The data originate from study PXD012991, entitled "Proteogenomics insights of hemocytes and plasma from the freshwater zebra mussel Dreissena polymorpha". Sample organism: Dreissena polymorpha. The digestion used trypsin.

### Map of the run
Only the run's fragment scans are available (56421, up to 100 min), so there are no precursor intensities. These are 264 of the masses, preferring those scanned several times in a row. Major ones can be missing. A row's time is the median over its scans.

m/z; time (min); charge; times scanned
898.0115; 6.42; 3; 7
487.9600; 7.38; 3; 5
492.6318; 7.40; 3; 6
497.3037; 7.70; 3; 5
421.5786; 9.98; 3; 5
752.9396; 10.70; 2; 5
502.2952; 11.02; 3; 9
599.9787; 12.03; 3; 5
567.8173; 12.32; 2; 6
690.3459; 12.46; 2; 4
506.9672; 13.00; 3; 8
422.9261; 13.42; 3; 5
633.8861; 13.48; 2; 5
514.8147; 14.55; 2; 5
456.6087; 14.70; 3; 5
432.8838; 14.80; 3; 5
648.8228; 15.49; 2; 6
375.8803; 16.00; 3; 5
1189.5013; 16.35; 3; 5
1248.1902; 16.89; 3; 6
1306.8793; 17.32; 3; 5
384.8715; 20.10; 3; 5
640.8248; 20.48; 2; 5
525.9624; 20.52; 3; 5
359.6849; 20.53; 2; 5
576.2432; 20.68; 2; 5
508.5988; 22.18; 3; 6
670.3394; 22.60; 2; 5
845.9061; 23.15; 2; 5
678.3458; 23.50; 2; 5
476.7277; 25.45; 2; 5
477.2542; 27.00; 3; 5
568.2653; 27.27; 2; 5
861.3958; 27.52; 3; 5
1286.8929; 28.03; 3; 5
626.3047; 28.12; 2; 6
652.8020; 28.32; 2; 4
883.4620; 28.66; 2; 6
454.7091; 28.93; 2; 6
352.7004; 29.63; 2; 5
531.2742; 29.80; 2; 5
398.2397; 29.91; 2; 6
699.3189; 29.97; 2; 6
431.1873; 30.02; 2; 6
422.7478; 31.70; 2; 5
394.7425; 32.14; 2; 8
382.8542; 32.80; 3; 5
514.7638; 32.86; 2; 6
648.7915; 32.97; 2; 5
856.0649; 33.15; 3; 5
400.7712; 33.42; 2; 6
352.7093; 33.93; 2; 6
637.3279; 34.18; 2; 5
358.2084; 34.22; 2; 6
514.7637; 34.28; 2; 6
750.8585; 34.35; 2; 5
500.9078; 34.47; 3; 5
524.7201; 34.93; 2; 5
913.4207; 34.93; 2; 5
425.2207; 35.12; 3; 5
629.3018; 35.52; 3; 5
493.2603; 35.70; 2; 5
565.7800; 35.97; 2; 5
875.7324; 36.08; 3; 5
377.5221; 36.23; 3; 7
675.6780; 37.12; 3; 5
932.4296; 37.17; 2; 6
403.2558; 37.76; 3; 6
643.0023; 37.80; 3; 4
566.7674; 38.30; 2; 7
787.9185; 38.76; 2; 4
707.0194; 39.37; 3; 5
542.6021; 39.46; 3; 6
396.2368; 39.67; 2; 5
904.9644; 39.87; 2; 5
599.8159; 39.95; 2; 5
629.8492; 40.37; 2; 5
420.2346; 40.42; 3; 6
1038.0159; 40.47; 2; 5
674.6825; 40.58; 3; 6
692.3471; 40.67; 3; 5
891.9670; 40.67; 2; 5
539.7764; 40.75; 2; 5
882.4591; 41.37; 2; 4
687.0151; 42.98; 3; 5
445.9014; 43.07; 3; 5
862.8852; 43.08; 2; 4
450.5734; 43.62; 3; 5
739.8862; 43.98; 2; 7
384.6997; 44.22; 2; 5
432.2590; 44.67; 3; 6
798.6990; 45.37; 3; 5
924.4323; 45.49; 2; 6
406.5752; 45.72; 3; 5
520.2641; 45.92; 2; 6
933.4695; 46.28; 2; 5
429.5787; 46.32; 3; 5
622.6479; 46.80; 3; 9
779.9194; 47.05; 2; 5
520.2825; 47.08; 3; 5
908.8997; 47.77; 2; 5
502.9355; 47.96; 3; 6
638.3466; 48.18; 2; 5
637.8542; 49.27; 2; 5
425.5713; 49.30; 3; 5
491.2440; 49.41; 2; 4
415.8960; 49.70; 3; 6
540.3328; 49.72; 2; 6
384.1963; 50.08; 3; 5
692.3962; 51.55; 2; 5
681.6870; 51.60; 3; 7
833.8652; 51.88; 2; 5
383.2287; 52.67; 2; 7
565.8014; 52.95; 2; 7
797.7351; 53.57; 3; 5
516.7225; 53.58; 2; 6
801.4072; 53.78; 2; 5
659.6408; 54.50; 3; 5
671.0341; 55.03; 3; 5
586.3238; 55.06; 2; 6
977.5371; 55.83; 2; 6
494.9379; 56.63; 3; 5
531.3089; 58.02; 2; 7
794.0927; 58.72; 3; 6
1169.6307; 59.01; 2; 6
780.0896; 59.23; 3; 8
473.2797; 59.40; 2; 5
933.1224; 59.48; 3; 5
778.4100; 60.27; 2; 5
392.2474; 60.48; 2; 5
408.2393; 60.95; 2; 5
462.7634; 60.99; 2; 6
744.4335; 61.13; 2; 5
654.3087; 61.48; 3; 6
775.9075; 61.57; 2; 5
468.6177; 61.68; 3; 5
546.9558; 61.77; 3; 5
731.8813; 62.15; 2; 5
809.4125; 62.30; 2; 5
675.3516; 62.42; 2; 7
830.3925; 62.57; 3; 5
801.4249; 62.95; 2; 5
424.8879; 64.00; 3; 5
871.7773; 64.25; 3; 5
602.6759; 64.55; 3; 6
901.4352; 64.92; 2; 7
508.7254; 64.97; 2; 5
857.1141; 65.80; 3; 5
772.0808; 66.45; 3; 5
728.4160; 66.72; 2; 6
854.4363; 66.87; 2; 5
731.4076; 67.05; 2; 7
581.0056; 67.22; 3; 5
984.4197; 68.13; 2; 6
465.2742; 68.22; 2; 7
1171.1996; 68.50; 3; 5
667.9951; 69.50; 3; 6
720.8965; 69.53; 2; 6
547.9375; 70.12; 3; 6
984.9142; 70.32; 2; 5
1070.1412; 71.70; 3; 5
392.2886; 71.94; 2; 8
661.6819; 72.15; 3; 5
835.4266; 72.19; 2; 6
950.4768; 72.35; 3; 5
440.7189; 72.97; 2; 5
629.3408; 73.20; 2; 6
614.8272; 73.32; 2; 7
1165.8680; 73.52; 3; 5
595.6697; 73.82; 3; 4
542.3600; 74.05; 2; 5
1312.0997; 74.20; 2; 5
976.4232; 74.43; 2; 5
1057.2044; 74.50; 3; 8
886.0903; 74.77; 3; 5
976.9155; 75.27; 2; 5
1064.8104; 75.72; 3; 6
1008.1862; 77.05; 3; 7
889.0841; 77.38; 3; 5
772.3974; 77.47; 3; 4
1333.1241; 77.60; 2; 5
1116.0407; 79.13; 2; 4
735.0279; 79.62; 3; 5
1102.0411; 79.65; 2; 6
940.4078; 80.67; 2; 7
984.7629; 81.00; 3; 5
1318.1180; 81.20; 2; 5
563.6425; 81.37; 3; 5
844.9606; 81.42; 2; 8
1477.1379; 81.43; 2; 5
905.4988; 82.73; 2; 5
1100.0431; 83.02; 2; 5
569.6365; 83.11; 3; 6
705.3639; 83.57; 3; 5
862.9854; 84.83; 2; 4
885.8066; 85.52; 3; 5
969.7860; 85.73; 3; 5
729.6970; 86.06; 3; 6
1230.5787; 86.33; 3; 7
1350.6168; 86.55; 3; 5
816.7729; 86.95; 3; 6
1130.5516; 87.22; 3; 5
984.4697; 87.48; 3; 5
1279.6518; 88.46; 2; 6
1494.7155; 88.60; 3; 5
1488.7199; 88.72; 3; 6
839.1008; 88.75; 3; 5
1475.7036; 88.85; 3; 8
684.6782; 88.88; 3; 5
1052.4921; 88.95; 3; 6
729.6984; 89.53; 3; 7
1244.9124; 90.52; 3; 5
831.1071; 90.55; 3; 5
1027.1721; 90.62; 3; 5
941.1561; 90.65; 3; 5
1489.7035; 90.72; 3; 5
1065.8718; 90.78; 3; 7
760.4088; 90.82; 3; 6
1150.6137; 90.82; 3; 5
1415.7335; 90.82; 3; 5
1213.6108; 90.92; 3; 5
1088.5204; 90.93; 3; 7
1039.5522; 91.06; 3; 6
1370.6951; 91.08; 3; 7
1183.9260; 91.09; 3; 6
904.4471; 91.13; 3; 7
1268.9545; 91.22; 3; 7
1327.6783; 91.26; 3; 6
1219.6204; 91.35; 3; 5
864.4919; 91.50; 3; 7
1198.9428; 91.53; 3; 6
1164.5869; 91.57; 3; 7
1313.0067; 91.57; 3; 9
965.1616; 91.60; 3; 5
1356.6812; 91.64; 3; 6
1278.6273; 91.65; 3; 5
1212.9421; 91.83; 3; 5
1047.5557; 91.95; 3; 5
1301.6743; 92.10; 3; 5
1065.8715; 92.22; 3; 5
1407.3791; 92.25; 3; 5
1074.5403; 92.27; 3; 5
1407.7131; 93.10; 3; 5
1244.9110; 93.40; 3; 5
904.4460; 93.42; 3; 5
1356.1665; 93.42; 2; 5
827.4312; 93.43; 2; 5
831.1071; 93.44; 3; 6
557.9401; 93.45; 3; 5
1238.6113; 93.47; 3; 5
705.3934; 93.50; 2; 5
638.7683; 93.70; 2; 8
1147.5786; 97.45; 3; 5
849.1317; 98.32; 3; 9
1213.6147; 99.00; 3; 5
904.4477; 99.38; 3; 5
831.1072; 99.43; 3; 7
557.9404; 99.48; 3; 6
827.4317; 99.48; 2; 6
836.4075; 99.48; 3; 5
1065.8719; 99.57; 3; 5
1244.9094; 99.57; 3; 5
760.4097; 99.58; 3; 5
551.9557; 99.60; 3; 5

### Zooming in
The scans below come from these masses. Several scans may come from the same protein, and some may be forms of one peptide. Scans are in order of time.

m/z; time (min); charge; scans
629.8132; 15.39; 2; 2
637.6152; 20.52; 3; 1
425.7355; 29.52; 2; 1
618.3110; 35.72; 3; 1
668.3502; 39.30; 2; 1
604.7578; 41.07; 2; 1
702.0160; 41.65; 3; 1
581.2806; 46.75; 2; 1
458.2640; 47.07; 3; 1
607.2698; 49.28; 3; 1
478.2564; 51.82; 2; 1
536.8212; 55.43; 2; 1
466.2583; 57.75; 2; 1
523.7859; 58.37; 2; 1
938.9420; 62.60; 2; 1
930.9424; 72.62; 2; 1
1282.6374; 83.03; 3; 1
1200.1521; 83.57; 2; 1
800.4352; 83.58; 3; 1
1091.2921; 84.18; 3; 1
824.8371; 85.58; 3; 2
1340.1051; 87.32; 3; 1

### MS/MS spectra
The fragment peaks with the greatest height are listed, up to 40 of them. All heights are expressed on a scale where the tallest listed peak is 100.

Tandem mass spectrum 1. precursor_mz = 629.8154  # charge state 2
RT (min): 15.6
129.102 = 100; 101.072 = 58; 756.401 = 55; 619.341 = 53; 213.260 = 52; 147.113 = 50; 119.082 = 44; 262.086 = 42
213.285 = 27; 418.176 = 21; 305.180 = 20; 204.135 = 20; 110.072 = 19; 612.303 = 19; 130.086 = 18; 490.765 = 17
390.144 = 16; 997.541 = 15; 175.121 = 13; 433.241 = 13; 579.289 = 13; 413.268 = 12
Best match: TC[+57.0215]QLHSVQTGK - 99%
What each peak is:
147.113	y1
204.135	y2
305.180	y3
433.241	y4
619.341	y6
756.401	y7
997.541	y9
579.289	y10(2+)
262.086	b2
390.144	b3
129.102	y1-H2O
130.086	y1-NH3
490.765	y9-NH3(2+)
101.072	immonium Q
110.072	immonium H

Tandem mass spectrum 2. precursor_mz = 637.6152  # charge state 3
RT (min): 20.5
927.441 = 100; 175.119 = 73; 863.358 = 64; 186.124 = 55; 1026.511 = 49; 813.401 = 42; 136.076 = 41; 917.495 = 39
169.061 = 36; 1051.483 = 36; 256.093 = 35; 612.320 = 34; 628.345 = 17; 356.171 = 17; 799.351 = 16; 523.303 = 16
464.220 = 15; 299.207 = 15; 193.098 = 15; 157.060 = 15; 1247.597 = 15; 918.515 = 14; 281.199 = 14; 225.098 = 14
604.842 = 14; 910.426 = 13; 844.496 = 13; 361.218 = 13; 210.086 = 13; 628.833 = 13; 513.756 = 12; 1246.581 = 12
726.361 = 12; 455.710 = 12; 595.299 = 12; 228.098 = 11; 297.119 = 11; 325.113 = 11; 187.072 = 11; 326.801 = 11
Best match: EGSSDSTGYVNSNHNSVR via the M+1 peak - 99%
What each peak is:
175.119	y1
361.218	y3
612.320	y5
726.361	y6
813.401	y7
927.441	y8
464.220	y8(2+)
1026.511	y9
513.756	y9(2+)
595.299	y10(2+)
1246.581	y11
187.072	b2
910.426	y8-NH3
455.710	y8-NH3(2+)
169.061	b2-H2O
256.093	b3-H2O
136.076	immonium Y

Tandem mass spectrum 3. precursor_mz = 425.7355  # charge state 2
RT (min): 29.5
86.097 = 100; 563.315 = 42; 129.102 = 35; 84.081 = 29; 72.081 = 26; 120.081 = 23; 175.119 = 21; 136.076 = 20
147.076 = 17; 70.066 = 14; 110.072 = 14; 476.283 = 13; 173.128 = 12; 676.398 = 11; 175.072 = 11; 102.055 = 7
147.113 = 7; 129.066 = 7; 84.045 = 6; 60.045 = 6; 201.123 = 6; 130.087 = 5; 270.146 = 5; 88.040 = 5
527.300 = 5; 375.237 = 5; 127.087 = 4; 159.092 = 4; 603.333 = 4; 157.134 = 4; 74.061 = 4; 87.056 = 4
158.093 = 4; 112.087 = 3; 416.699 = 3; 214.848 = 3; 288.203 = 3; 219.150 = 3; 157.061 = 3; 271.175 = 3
Best match: SSLSTSLR - 99%
What each peak is:
175.119	y1
288.203	y2
375.237	y3
476.283	y4
563.315	y5
676.398	y6
175.072	b2
158.093	y1-NH3
271.175	y2-NH3
157.061	b2-H2O
270.146	b3-H2O
60.045	a1
147.076	a2
173.128	SL-CO internal
201.123	SL internal
74.061	immonium T
86.097	immonium L/I
112.087	immonium R-NH3

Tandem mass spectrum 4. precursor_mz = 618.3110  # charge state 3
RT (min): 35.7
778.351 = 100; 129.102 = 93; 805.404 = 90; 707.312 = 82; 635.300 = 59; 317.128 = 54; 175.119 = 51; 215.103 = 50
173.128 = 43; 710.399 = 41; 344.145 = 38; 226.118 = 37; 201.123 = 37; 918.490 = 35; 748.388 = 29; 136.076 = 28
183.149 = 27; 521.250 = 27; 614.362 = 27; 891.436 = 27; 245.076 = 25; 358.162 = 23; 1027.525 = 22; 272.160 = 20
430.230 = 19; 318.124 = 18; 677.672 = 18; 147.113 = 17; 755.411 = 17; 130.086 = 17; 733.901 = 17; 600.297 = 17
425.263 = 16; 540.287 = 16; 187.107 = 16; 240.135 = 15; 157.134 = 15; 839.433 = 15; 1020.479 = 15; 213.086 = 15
Best match: DKNIEPQSTEGIDLHR via the M+1 peak - 80%; DKNIEPQ[+0.9840]STEGIDLHR - 5%
What each peak is, assuming the first:
175.119	y1
425.263	y3
540.287	y4
710.399	y6
839.433	y7
1027.525	y9
600.297	b5
226.118	b2-H2O

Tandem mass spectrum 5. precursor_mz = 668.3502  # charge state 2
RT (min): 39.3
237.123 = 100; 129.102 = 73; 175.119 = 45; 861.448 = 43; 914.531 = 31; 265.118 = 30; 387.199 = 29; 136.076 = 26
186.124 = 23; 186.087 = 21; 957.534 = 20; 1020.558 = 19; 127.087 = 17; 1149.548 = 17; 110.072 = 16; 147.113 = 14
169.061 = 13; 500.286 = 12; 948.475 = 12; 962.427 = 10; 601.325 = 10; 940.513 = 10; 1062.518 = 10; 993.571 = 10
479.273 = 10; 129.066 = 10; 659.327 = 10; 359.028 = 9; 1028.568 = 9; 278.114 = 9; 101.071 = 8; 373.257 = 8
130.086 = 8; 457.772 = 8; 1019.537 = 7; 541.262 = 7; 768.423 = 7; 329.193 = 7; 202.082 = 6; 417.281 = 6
Best match: TYNPDTNLK[+43.0058]VK - 40%
What each peak is:
147.113	y1
417.281	y3
957.534	y8
479.273	y8(2+)
265.118	b2
129.102	y1-H2O
130.086	y1-NH3
940.513	y8-NH3
237.123	a2
541.262	PDTNL internal
136.076	immonium Y

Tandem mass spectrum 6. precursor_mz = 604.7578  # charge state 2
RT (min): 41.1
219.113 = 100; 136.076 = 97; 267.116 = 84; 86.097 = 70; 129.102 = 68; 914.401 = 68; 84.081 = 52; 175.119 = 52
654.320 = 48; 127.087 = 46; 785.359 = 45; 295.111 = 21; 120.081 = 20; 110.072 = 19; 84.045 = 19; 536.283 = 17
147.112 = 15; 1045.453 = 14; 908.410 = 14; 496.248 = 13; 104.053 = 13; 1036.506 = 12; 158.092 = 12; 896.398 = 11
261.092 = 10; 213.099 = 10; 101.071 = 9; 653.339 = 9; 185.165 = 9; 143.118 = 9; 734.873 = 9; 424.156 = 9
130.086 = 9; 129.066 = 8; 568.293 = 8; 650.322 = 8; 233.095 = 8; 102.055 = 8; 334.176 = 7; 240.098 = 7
Best match: YMEMGTYASR - 99%
What each peak is:
175.119	y1
496.248	y4
654.320	y6
785.359	y7
914.401	y8
1045.453	y9
295.111	b2
424.156	b3
158.092	y1-NH3
896.398	y8-H2O
267.116	a2
233.095	ME-CO internal
261.092	ME internal
84.045	immonium E-H2O
102.055	immonium E
104.053	immonium M
136.076	immonium Y

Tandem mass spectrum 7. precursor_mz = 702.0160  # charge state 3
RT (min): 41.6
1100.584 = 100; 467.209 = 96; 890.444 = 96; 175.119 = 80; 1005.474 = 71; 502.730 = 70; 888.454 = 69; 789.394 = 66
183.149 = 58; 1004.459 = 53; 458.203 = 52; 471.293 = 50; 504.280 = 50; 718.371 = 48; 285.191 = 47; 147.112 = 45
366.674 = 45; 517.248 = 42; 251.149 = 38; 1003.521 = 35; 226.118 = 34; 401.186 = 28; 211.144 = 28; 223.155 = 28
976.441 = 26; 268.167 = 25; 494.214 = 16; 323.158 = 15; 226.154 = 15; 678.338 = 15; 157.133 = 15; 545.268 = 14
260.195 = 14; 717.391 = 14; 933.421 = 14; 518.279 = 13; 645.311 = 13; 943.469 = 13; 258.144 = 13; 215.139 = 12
Best match: HLEHQSSNAPLTAAEEELK - 99%
What each peak is:
147.112	y1
260.195	y2
518.279	y4
718.371	y6
789.394	y7
890.444	y8
1003.521	y9
1100.584	y10
251.149	b2
517.248	b4
645.311	b5
323.158	b5(2+)
366.674	b6(2+)
933.421	b8
467.209	b8(2+)
1004.459	b9
502.730	b9(2+)
678.338	y13-NH3(2+)
401.186	b7-H2O(2+)
458.203	b8-H2O(2+)
494.214	b9-NH3(2+)
223.155	a2
183.149	PL-CO internal
211.144	PL internal
215.139	LT internal

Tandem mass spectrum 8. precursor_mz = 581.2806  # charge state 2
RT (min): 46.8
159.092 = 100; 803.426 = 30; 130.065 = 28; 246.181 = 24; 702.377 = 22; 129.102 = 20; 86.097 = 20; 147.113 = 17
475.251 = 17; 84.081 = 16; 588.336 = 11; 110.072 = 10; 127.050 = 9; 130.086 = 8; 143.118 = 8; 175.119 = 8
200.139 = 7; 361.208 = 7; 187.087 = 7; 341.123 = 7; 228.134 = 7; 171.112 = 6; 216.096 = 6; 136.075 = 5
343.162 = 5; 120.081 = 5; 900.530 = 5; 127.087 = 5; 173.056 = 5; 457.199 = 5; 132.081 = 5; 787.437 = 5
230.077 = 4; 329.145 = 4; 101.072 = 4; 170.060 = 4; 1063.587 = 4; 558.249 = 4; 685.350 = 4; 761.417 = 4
Best match: [+43.0058]-EWTVDVQNK - 85%
What each peak is:
147.113	y1
702.377	y6
803.426	y7
173.056	b1
129.102	y1-H2O
130.086	y1-NH3
685.350	y6-NH3
341.123	b2-H2O
200.139	VQ-CO internal
228.134	VQ internal
343.162	DVQ internal
84.081	immonium K-NH3
101.072	immonium Q
159.092	immonium W

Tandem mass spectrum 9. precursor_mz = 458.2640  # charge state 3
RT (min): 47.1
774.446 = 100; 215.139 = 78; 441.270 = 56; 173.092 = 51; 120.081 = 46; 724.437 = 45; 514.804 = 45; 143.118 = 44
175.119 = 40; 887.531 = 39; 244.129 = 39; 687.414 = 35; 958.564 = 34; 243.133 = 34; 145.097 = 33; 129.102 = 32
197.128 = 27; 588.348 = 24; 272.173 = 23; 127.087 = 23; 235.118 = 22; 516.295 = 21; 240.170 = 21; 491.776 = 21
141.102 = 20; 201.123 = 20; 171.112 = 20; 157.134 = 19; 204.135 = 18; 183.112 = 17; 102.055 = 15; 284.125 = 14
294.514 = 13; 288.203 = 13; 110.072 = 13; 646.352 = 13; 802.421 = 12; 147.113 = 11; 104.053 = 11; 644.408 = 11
Best match: IETAALSVIRDGK - 99%
What each peak is:
147.113	y1
204.135	y2
588.348	y5
687.414	y6
774.446	y7
887.531	y8
958.564	y9
243.133	b2
129.102	y1-H2O
215.139	a2
244.129	TAA internal
102.055	immonium E

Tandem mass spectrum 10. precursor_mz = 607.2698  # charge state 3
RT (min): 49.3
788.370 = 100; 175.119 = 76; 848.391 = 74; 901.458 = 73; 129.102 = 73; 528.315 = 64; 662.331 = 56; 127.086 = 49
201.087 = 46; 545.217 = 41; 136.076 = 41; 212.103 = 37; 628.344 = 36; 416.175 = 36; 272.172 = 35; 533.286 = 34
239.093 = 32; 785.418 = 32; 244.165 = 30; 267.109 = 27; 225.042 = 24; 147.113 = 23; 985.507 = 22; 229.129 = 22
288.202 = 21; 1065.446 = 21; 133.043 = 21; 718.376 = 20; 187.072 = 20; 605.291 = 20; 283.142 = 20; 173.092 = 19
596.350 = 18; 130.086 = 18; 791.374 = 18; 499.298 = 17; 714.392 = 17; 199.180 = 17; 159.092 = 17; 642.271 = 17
Best match: MFHEPIGC[+57.0215]GEQ[+0.9840]NMLR - 85%; MFHEPIGC[+57.0215]GEQ[+0.9840]NMIR - 5%
What each peak is, assuming the first:
175.119	y1
288.202	y2
533.286	y4
662.331	y5
791.374	y6
848.391	y7
1065.446	y9
416.175	b3
545.217	b4
642.271	b5
133.043	immonium C(cam)

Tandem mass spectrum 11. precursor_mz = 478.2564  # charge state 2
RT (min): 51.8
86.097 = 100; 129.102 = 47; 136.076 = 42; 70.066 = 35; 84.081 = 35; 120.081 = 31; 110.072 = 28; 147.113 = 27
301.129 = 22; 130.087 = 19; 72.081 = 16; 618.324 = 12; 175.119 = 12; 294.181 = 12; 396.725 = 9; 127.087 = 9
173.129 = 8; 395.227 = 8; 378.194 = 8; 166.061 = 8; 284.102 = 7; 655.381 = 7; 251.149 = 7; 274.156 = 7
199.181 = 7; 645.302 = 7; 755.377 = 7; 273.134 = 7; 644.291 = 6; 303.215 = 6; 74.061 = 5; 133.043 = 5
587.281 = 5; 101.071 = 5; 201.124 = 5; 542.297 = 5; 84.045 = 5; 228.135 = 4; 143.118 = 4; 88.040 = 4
Best match: YHLFTFK - 99%
What each peak is:
147.113	y1
294.181	y2
395.227	y3
542.297	y4
655.381	y5
396.725	y6(2+)
301.129	b2
129.102	y1-H2O
130.087	y1-NH3
273.134	a2
251.149	HL internal
74.061	immonium T
84.081	immonium K-NH3
86.097	immonium L/I
110.072	immonium H
120.081	immonium F
136.076	immonium Y

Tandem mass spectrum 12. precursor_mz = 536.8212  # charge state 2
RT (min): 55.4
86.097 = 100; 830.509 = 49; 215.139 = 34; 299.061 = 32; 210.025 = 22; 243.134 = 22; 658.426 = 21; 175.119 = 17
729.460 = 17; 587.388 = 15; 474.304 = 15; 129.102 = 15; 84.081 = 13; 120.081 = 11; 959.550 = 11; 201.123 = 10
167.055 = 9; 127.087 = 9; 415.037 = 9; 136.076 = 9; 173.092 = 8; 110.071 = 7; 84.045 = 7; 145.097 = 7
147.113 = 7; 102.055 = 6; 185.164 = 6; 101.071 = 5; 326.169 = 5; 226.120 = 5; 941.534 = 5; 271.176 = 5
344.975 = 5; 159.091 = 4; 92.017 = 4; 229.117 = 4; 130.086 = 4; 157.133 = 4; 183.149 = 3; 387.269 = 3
Compared with scan 9, the neutral mass is about 300.14 Da lighter. Recurring here: scan 9's b2. Moved by the same mass: that scan's y6 to 387.269 (y3 here), y7 to 474.304 (y4 here), y8 to 587.388 (y5 here), y9 to 658.426 (y6 here).
Best match: IETAALSVIR - 99%
What each peak is:
175.119	y1
387.269	y3
474.304	y4
587.388	y5
658.426	y6
729.460	y7
830.509	y8
959.550	y9
243.134	b2
271.176	y2-NH3
941.534	y9-H2O
326.169	b3-H2O
215.139	a2
145.097	TA-CO internal
173.092	TA internal
201.123	LS internal
84.045	immonium E-H2O
86.097	immonium L/I
102.055	immonium E

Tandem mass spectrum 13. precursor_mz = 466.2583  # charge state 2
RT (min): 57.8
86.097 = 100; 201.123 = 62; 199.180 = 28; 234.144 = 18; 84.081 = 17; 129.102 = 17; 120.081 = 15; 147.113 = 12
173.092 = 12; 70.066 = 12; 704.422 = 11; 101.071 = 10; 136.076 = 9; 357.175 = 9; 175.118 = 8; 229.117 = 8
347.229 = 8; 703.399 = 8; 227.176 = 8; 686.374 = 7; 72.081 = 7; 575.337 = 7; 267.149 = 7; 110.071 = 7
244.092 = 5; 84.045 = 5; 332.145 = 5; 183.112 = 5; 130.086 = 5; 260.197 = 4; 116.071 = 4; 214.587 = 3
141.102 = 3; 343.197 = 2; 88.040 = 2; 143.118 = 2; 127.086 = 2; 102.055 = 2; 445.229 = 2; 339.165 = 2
Best match: DLQDIISK - 98%
What each peak is:
147.113	y1
234.144	y2
347.229	y3
575.337	y5
703.399	y6
229.117	b2
357.175	b3
129.102	y1-H2O
130.086	y1-NH3
686.374	y6-NH3
343.197	y6-H2O(2+)
339.165	b3-H2O
88.040	a1
201.123	a2
199.180	II-CO internal
227.176	II internal
244.092	QD internal
84.045	immonium Q-NH3
84.081	immonium K-NH3
86.097	immonium L/I
101.071	immonium Q

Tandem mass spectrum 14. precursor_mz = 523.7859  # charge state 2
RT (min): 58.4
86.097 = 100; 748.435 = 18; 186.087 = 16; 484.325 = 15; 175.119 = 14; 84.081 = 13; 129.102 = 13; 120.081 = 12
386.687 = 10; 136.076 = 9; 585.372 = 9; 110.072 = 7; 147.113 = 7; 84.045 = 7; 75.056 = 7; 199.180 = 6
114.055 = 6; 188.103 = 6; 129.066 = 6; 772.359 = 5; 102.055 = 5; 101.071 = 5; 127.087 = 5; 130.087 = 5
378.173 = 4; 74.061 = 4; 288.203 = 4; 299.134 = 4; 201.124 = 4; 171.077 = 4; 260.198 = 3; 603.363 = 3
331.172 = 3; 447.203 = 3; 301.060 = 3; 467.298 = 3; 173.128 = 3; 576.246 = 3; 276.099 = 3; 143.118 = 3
Best match: [+42.0106]-AGQYTPIVR - 99%
What each peak is:
175.119	y1
484.325	y4
585.372	y5
748.435	y6
114.055	b1
171.077	b2
299.134	b3
467.298	y4-NH3
186.087	GQ internal
74.061	immonium T
84.045	immonium Q-NH3
86.097	immonium L/I
101.071	immonium Q
136.076	immonium Y

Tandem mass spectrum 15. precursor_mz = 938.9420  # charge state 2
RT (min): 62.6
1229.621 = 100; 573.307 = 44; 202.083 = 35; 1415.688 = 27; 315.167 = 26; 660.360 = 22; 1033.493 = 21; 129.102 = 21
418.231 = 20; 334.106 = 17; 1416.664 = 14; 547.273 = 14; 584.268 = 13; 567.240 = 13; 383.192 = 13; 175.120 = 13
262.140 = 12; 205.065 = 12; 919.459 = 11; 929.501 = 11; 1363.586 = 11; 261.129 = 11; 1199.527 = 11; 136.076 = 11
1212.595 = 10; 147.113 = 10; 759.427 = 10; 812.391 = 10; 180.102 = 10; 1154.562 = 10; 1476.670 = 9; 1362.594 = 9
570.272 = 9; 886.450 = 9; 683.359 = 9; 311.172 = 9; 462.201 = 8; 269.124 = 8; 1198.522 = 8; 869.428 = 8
Best match: SNLM[+15.9949]GEPVNC[+57.0215]VLEGVDK - 99%
What each peak is:
147.113	y1
262.140	y2
418.231	y4
547.273	y5
660.360	y6
759.427	y7
919.459	y8
1033.493	y9
1229.621	y11
1415.688	y13
202.083	b2
315.167	b3
462.201	b4
129.102	y1-H2O
1212.595	y11-NH3
584.268	b6-CH4SO
1199.527	b11-H2O
205.065	M[+15.9949]G internal
261.129	LM[+15.9949] internal
311.172	PVN internal
334.106	M[+15.9949]GE internal
383.192	GEPV internal
570.272	PVNC[+57.0215]V internal
683.359	PVNC[+57.0215]VL internal

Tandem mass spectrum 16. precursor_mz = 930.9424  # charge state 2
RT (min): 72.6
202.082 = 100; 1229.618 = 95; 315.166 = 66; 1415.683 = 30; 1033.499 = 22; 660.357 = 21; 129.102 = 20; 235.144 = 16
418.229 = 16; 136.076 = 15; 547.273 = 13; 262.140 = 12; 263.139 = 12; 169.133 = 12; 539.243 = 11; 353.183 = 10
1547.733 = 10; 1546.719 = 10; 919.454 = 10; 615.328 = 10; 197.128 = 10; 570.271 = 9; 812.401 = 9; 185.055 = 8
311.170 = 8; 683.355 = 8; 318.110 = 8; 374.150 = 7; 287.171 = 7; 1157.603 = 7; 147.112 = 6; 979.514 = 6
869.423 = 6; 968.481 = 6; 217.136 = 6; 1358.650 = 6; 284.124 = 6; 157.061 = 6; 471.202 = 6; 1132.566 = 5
Against scan 15, the neutral mass is about 16.00 Da lighter. Recurring here: that scan's y2, y4, y5, y6, y8, y9, y11 and y13.
Best match: SNLMGEPVNC[+57.0215]VLEGVDK - 99%
What each peak is:
147.112	y1
262.140	y2
418.229	y4
547.273	y5
660.357	y6
919.454	y8
1033.499	y9
1132.566	y10
1229.618	y11
1358.650	y12
1415.683	y13
1546.719	y14
202.082	b2
315.166	b3
129.102	y1-H2O
185.055	b2-NH3
287.171	a3
169.133	PV-CO internal
197.128	PV internal
284.124	GEP internal
311.170	PVN internal
318.110	MGE internal
374.150	VNC[+57.0215] internal
471.202	PVNC[+57.0215] internal
570.271	PVNC[+57.0215]V internal
683.355	PVNC[+57.0215]VL internal
1547.733	y14 iso1

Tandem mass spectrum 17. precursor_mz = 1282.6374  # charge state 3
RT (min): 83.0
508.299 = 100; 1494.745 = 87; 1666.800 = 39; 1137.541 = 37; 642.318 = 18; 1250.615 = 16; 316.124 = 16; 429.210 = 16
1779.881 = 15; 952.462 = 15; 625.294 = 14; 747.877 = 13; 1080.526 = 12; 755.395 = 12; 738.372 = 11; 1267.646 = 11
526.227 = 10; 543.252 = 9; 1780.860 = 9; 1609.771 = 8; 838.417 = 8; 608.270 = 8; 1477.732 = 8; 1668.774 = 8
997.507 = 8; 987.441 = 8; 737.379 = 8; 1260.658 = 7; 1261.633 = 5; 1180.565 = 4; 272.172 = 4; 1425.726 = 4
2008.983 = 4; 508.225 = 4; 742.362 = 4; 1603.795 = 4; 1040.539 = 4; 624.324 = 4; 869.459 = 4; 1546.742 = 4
Best match: NSNINVLNQTVDPVSELTQIGDPFLGQNTNDPHVR - 99%
What each peak is:
508.299	y4
737.379	y6
838.417	y7
952.462	y8
1080.526	y9
1137.541	y10
1250.615	y11
1494.745	y13
747.877	y13(2+)
1609.771	y14
1666.800	y15
1779.881	y16
2008.983	y18
1267.646	y23(2+)
316.124	b3
429.210	b4
543.252	b5
642.318	b6
869.459	b8
997.507	b9
1477.732	y13-NH3
526.227	b5-NH3
625.294	b6-NH3
738.372	b7-NH3

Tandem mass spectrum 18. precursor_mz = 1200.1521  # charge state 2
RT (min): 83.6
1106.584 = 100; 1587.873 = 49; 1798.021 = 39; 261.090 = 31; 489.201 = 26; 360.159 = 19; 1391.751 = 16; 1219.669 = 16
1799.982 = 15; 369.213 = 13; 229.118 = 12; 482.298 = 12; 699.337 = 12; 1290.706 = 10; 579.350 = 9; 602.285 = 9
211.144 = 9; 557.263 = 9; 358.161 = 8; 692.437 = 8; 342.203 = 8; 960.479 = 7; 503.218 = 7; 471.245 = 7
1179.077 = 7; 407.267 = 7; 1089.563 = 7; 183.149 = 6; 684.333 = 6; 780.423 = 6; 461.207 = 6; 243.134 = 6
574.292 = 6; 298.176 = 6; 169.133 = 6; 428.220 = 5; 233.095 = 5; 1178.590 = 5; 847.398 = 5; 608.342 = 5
Best match: MEVELPLPVTALPGTATANAYIK - 99%
What each peak is:
608.342	y5
780.423	y7
1106.584	y11
1219.669	y12
1290.706	y13
1391.751	y14
1587.873	y16
1798.021	y18
261.090	b2
360.159	b3
489.201	b4
602.285	b5
699.337	b6
1089.563	y11-NH3
233.095	a2
461.207	a4
574.292	a5
183.149	LP-CO internal
211.144	LP internal
229.118	EV internal
243.134	EL internal
298.176	PVT internal
342.203	VEL internal
358.161	EVE internal
369.213	PVTA internal
407.267	PLPV internal
471.245	EVEL internal
482.298	PVTAL internal
579.350	PLPVTA internal

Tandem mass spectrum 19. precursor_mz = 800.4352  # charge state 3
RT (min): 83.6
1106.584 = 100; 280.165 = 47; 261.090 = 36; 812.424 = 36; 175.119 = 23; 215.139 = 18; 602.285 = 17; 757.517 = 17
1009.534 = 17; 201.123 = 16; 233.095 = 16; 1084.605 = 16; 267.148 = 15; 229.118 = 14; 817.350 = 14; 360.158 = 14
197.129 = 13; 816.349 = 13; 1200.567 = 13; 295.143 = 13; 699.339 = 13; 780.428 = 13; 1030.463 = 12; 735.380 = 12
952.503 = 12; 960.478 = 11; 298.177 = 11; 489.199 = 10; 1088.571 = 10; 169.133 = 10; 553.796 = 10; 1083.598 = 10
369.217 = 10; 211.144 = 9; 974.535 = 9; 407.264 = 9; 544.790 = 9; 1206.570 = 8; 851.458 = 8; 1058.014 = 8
Same neutral mass as scan 18, at another charge and at about the same time. Recurring here: that scan's b2, b3, b4, b5, b6, y7 and y11.
Best match: MEVELPLPVTALPGTATANAYIK - 99%
What each peak is:
780.428	y7
851.458	y8
952.503	y9
1009.534	y10
1106.584	y11
553.796	y11(2+)
261.090	b2
360.158	b3
489.199	b4
602.285	b5
699.339	b6
812.424	b7
1088.571	y11-H2O
544.790	y11-H2O(2+)
233.095	a2
169.133	PV-CO internal
197.129	PV internal
201.123	VT internal
211.144	LP internal
229.118	EV internal
280.165	PVT-H2O internal
298.177	PVT internal
407.264	PLPV internal

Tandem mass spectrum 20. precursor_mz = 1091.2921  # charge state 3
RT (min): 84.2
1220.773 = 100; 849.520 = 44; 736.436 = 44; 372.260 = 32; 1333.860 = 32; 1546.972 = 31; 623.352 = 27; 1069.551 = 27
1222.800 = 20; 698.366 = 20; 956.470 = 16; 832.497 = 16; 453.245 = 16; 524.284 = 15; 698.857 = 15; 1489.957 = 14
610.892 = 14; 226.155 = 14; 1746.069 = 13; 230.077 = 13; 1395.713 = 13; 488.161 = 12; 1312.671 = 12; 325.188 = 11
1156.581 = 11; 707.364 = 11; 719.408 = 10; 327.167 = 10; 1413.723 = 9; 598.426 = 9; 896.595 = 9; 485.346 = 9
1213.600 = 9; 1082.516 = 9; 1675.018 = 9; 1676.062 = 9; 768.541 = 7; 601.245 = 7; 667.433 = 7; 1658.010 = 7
Best match: NDEELNKLLSGVTIAQGGVLPNIQAVLLPKK - 99%
What each peak is:
372.260	y3
485.346	y4
598.426	y5
768.541	y7
896.595	y8
1220.773	y11
610.892	y11(2+)
1333.860	y12
667.433	y12(2+)
1489.957	y14
1546.972	y15
1675.018	y16
1746.069	y17
230.077	b2
488.161	b4
601.245	b5
956.470	b8
1069.551	b9
1156.581	b10
1213.600	b11
1312.671	b12
1413.723	b13
707.364	b13(2+)
1658.010	y16-NH3
1395.713	b13-H2O
698.366	b13-H2O(2+)
698.857	b13-NH3(2+)
226.155	PK internal
325.188	LPN internal
453.245	PNIQ internal
524.284	PNIQA internal
623.352	PNIQAV internal

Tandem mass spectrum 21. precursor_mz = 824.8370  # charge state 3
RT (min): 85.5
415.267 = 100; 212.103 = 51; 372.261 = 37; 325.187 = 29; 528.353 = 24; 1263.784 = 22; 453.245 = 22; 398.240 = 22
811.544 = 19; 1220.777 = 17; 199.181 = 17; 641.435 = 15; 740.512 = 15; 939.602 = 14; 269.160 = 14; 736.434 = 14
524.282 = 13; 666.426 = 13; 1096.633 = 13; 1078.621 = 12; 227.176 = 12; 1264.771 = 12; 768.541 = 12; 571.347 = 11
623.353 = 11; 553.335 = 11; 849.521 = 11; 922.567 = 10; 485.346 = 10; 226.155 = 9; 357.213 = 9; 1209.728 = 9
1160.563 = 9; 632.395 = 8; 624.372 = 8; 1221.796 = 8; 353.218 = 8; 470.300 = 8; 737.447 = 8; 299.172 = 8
Best match: LLSGVTIAQGGVLPNIQAVLLPK[+43.0058]K - 40%
What each peak is:
415.267	y3
528.353	y4
641.435	y5
740.512	y6
811.544	y7
939.602	y8
1263.784	y11
632.395	y11(2+)
227.176	b2
470.300	b5
571.347	b6
1096.633	b12
1209.728	b13
398.240	y3-NH3
353.218	b4-H2O
553.335	b6-H2O
666.426	b7-H2O
1078.621	b12-H2O
199.181	a2
212.103	PN internal
269.160	PK[+43.0058] internal
299.172	QAV internal
325.187	LPN internal
357.213	LSGV internal
453.245	PNIQ internal
524.282	PNIQA internal
623.353	PNIQAV internal

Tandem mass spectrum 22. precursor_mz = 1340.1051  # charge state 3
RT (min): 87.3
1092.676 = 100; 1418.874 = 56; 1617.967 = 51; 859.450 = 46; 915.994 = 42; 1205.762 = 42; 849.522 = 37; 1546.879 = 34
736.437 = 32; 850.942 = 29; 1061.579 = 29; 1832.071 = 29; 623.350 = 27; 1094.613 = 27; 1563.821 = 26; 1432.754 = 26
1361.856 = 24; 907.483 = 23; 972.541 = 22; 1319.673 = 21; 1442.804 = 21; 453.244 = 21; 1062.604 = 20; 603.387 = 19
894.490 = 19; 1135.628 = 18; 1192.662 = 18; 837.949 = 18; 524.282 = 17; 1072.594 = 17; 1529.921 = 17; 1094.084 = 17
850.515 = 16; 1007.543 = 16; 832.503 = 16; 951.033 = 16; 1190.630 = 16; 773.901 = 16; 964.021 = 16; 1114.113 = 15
Best match: HLQLAIRNDEELNK[+43.0058]LLSGVTIAQGGVLPNIQAVLLPK - 35%
What each peak is:
1092.676	y10
1205.762	y11
603.387	y11(2+)
1361.856	y13
1418.874	y14
1617.967	y16
1832.071	y18
832.503	b7
1061.579	b9
1190.630	b10
1319.673	b11
1432.754	b12
773.901	b13(2+)
859.450	b14(2+)
915.994	b15(2+)
972.541	b16(2+)
1094.084	b19(2+)
1529.921	y15-NH3
850.942	b14-NH3(2+)
907.483	b15-NH3(2+)
964.021	b16-NH3(2+)
1007.543	b17-NH3(2+)
1135.628	b20-H2O(2+)
1192.662	b21-NH3(2+)
453.244	PNIQ internal
524.282	PNIQA internal
623.350	PNIQAV internal

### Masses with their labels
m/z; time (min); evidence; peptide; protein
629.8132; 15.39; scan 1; TC[+57.0215]QLHSVQTGK; Cystatin domain-containing protein (A0A9D4CHD3)
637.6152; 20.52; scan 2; EGSSDSTGYVNSNHNSVR via the M+1 peak; WW domain-containing protein (A0A9D4FYD8)
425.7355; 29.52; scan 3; SSLSTSLR; Transcription elongation regulator 1 (A0A9D4F001)
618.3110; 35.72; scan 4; DKNIEPQSTEGIDLHR via the M+1 peak (uncertain); non-specific serine/threonine protein kinase (A0A9D4MA99)
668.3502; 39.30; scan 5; TYNPDTNLK[+43.0058]VK (only a guess); Alpha-2-macroglobulin domain-containing protein (A0A9D4DPQ8), if the peptide is right
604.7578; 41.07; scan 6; YMEMGTYASR; isocitrate dehydrogenase (NAD(+)) (A0A9D4K4U7)
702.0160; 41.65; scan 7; HLEHQSSNAPLTAAEEELK; ADF-H domain-containing protein (A0A9D4K0W8)
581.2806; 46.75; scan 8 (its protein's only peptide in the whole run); [+43.0058]-EWTVDVQNK; SMP-LTD domain-containing protein (A0A9D4LQR1) (rests on one peptide)
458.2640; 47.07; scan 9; IETAALSVIRDGK; isocitrate dehydrogenase (NAD(+)) (A0A9D4K4U7)
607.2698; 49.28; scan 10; MFHEPIGC[+57.0215]GEQ[+0.9840]NMLR; Alpha-2-macroglobulin domain-containing protein (A0A9D4DPQ8)
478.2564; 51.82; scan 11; YHLFTFK; ADF-H domain-containing protein (A0A9D4K0W8)
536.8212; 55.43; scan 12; IETAALSVIR; isocitrate dehydrogenase (NAD(+)) (A0A9D4K4U7)
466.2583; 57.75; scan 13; DLQDIISK; non-specific serine/threonine protein kinase (A0A9D4MA99)
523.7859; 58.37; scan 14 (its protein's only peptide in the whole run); [+42.0106]-AGQYTPIVR; NADH dehydrogenase [ubiquinone] 1 alpha subcomplex subunit 7 (A0A9D4BMT2) (rests on one peptide)
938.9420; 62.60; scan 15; SNLM[+15.9949]GEPVNC[+57.0215]VLEGVDK; Alpha-2-macroglobulin domain-containing protein (A0A9D4DPQ8)
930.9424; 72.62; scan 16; SNLMGEPVNC[+57.0215]VLEGVDK; Alpha-2-macroglobulin domain-containing protein (A0A9D4DPQ8)
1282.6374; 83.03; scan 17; NSNINVLNQTVDPVSELTQIGDPFLGQNTNDPHVR; WW domain-containing protein (A0A9D4FYD8)
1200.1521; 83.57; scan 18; MEVELPLPVTALPGTATANAYIK; Alpha-2-macroglobulin domain-containing protein (A0A9D4DPQ8)
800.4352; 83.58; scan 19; MEVELPLPVTALPGTATANAYIK; Alpha-2-macroglobulin domain-containing protein (A0A9D4DPQ8)
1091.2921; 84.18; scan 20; NDEELNKLLSGVTIAQGGVLPNIQAVLLPKK; Histone H2A (A0A9D4NJW2)
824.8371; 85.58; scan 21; LLSGVTIAQGGVLPNIQAVLLPK[+43.0058]K (only a guess); Histone H2A (A0A9D4NJW2), if the peptide is right
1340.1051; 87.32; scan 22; HLQLAIRNDEELNK[+43.0058]LLSGVTIAQGGVLPNIQAVLLPK (only a guess); Histone H2A (A0A9D4NJW2), if the peptide is right

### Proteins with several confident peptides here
- Scans 2 and 17: 2 peptides of WW domain-containing protein (DPMN_135025, A0A9D4FYD8). These scans cover residues 63-80 and 287-321 of its 418 residues.
- Scans 4 and 13: 2 peptides of non-specific serine/threonine protein kinase (DPMN_036202, A0A9D4MA99). These scans cover residues 44-51 and 176-191 of its 940 residues.
- Scans 6, 9 and 12: 3 peptides of isocitrate dehydrogenase (NAD(+)) (DPMN_106364, A0A9D4K4U7). These scans cover residues 32-54 of its 71 residues.
- Scans 7 and 11: 2 peptides of ADF-H domain-containing protein (DPMN_129831, A0A9D4K0W8). These scans cover residues 39-57 and 138-144 of its 433 residues.
- Scans 10, 15, 16, 18 and 19: 3 peptides of Alpha-2-macroglobulin domain-containing protein (DPMN_187017, A0A9D4DPQ8). These scans cover residues 577-631 of its 946 residues. Scan 5 may belong here too.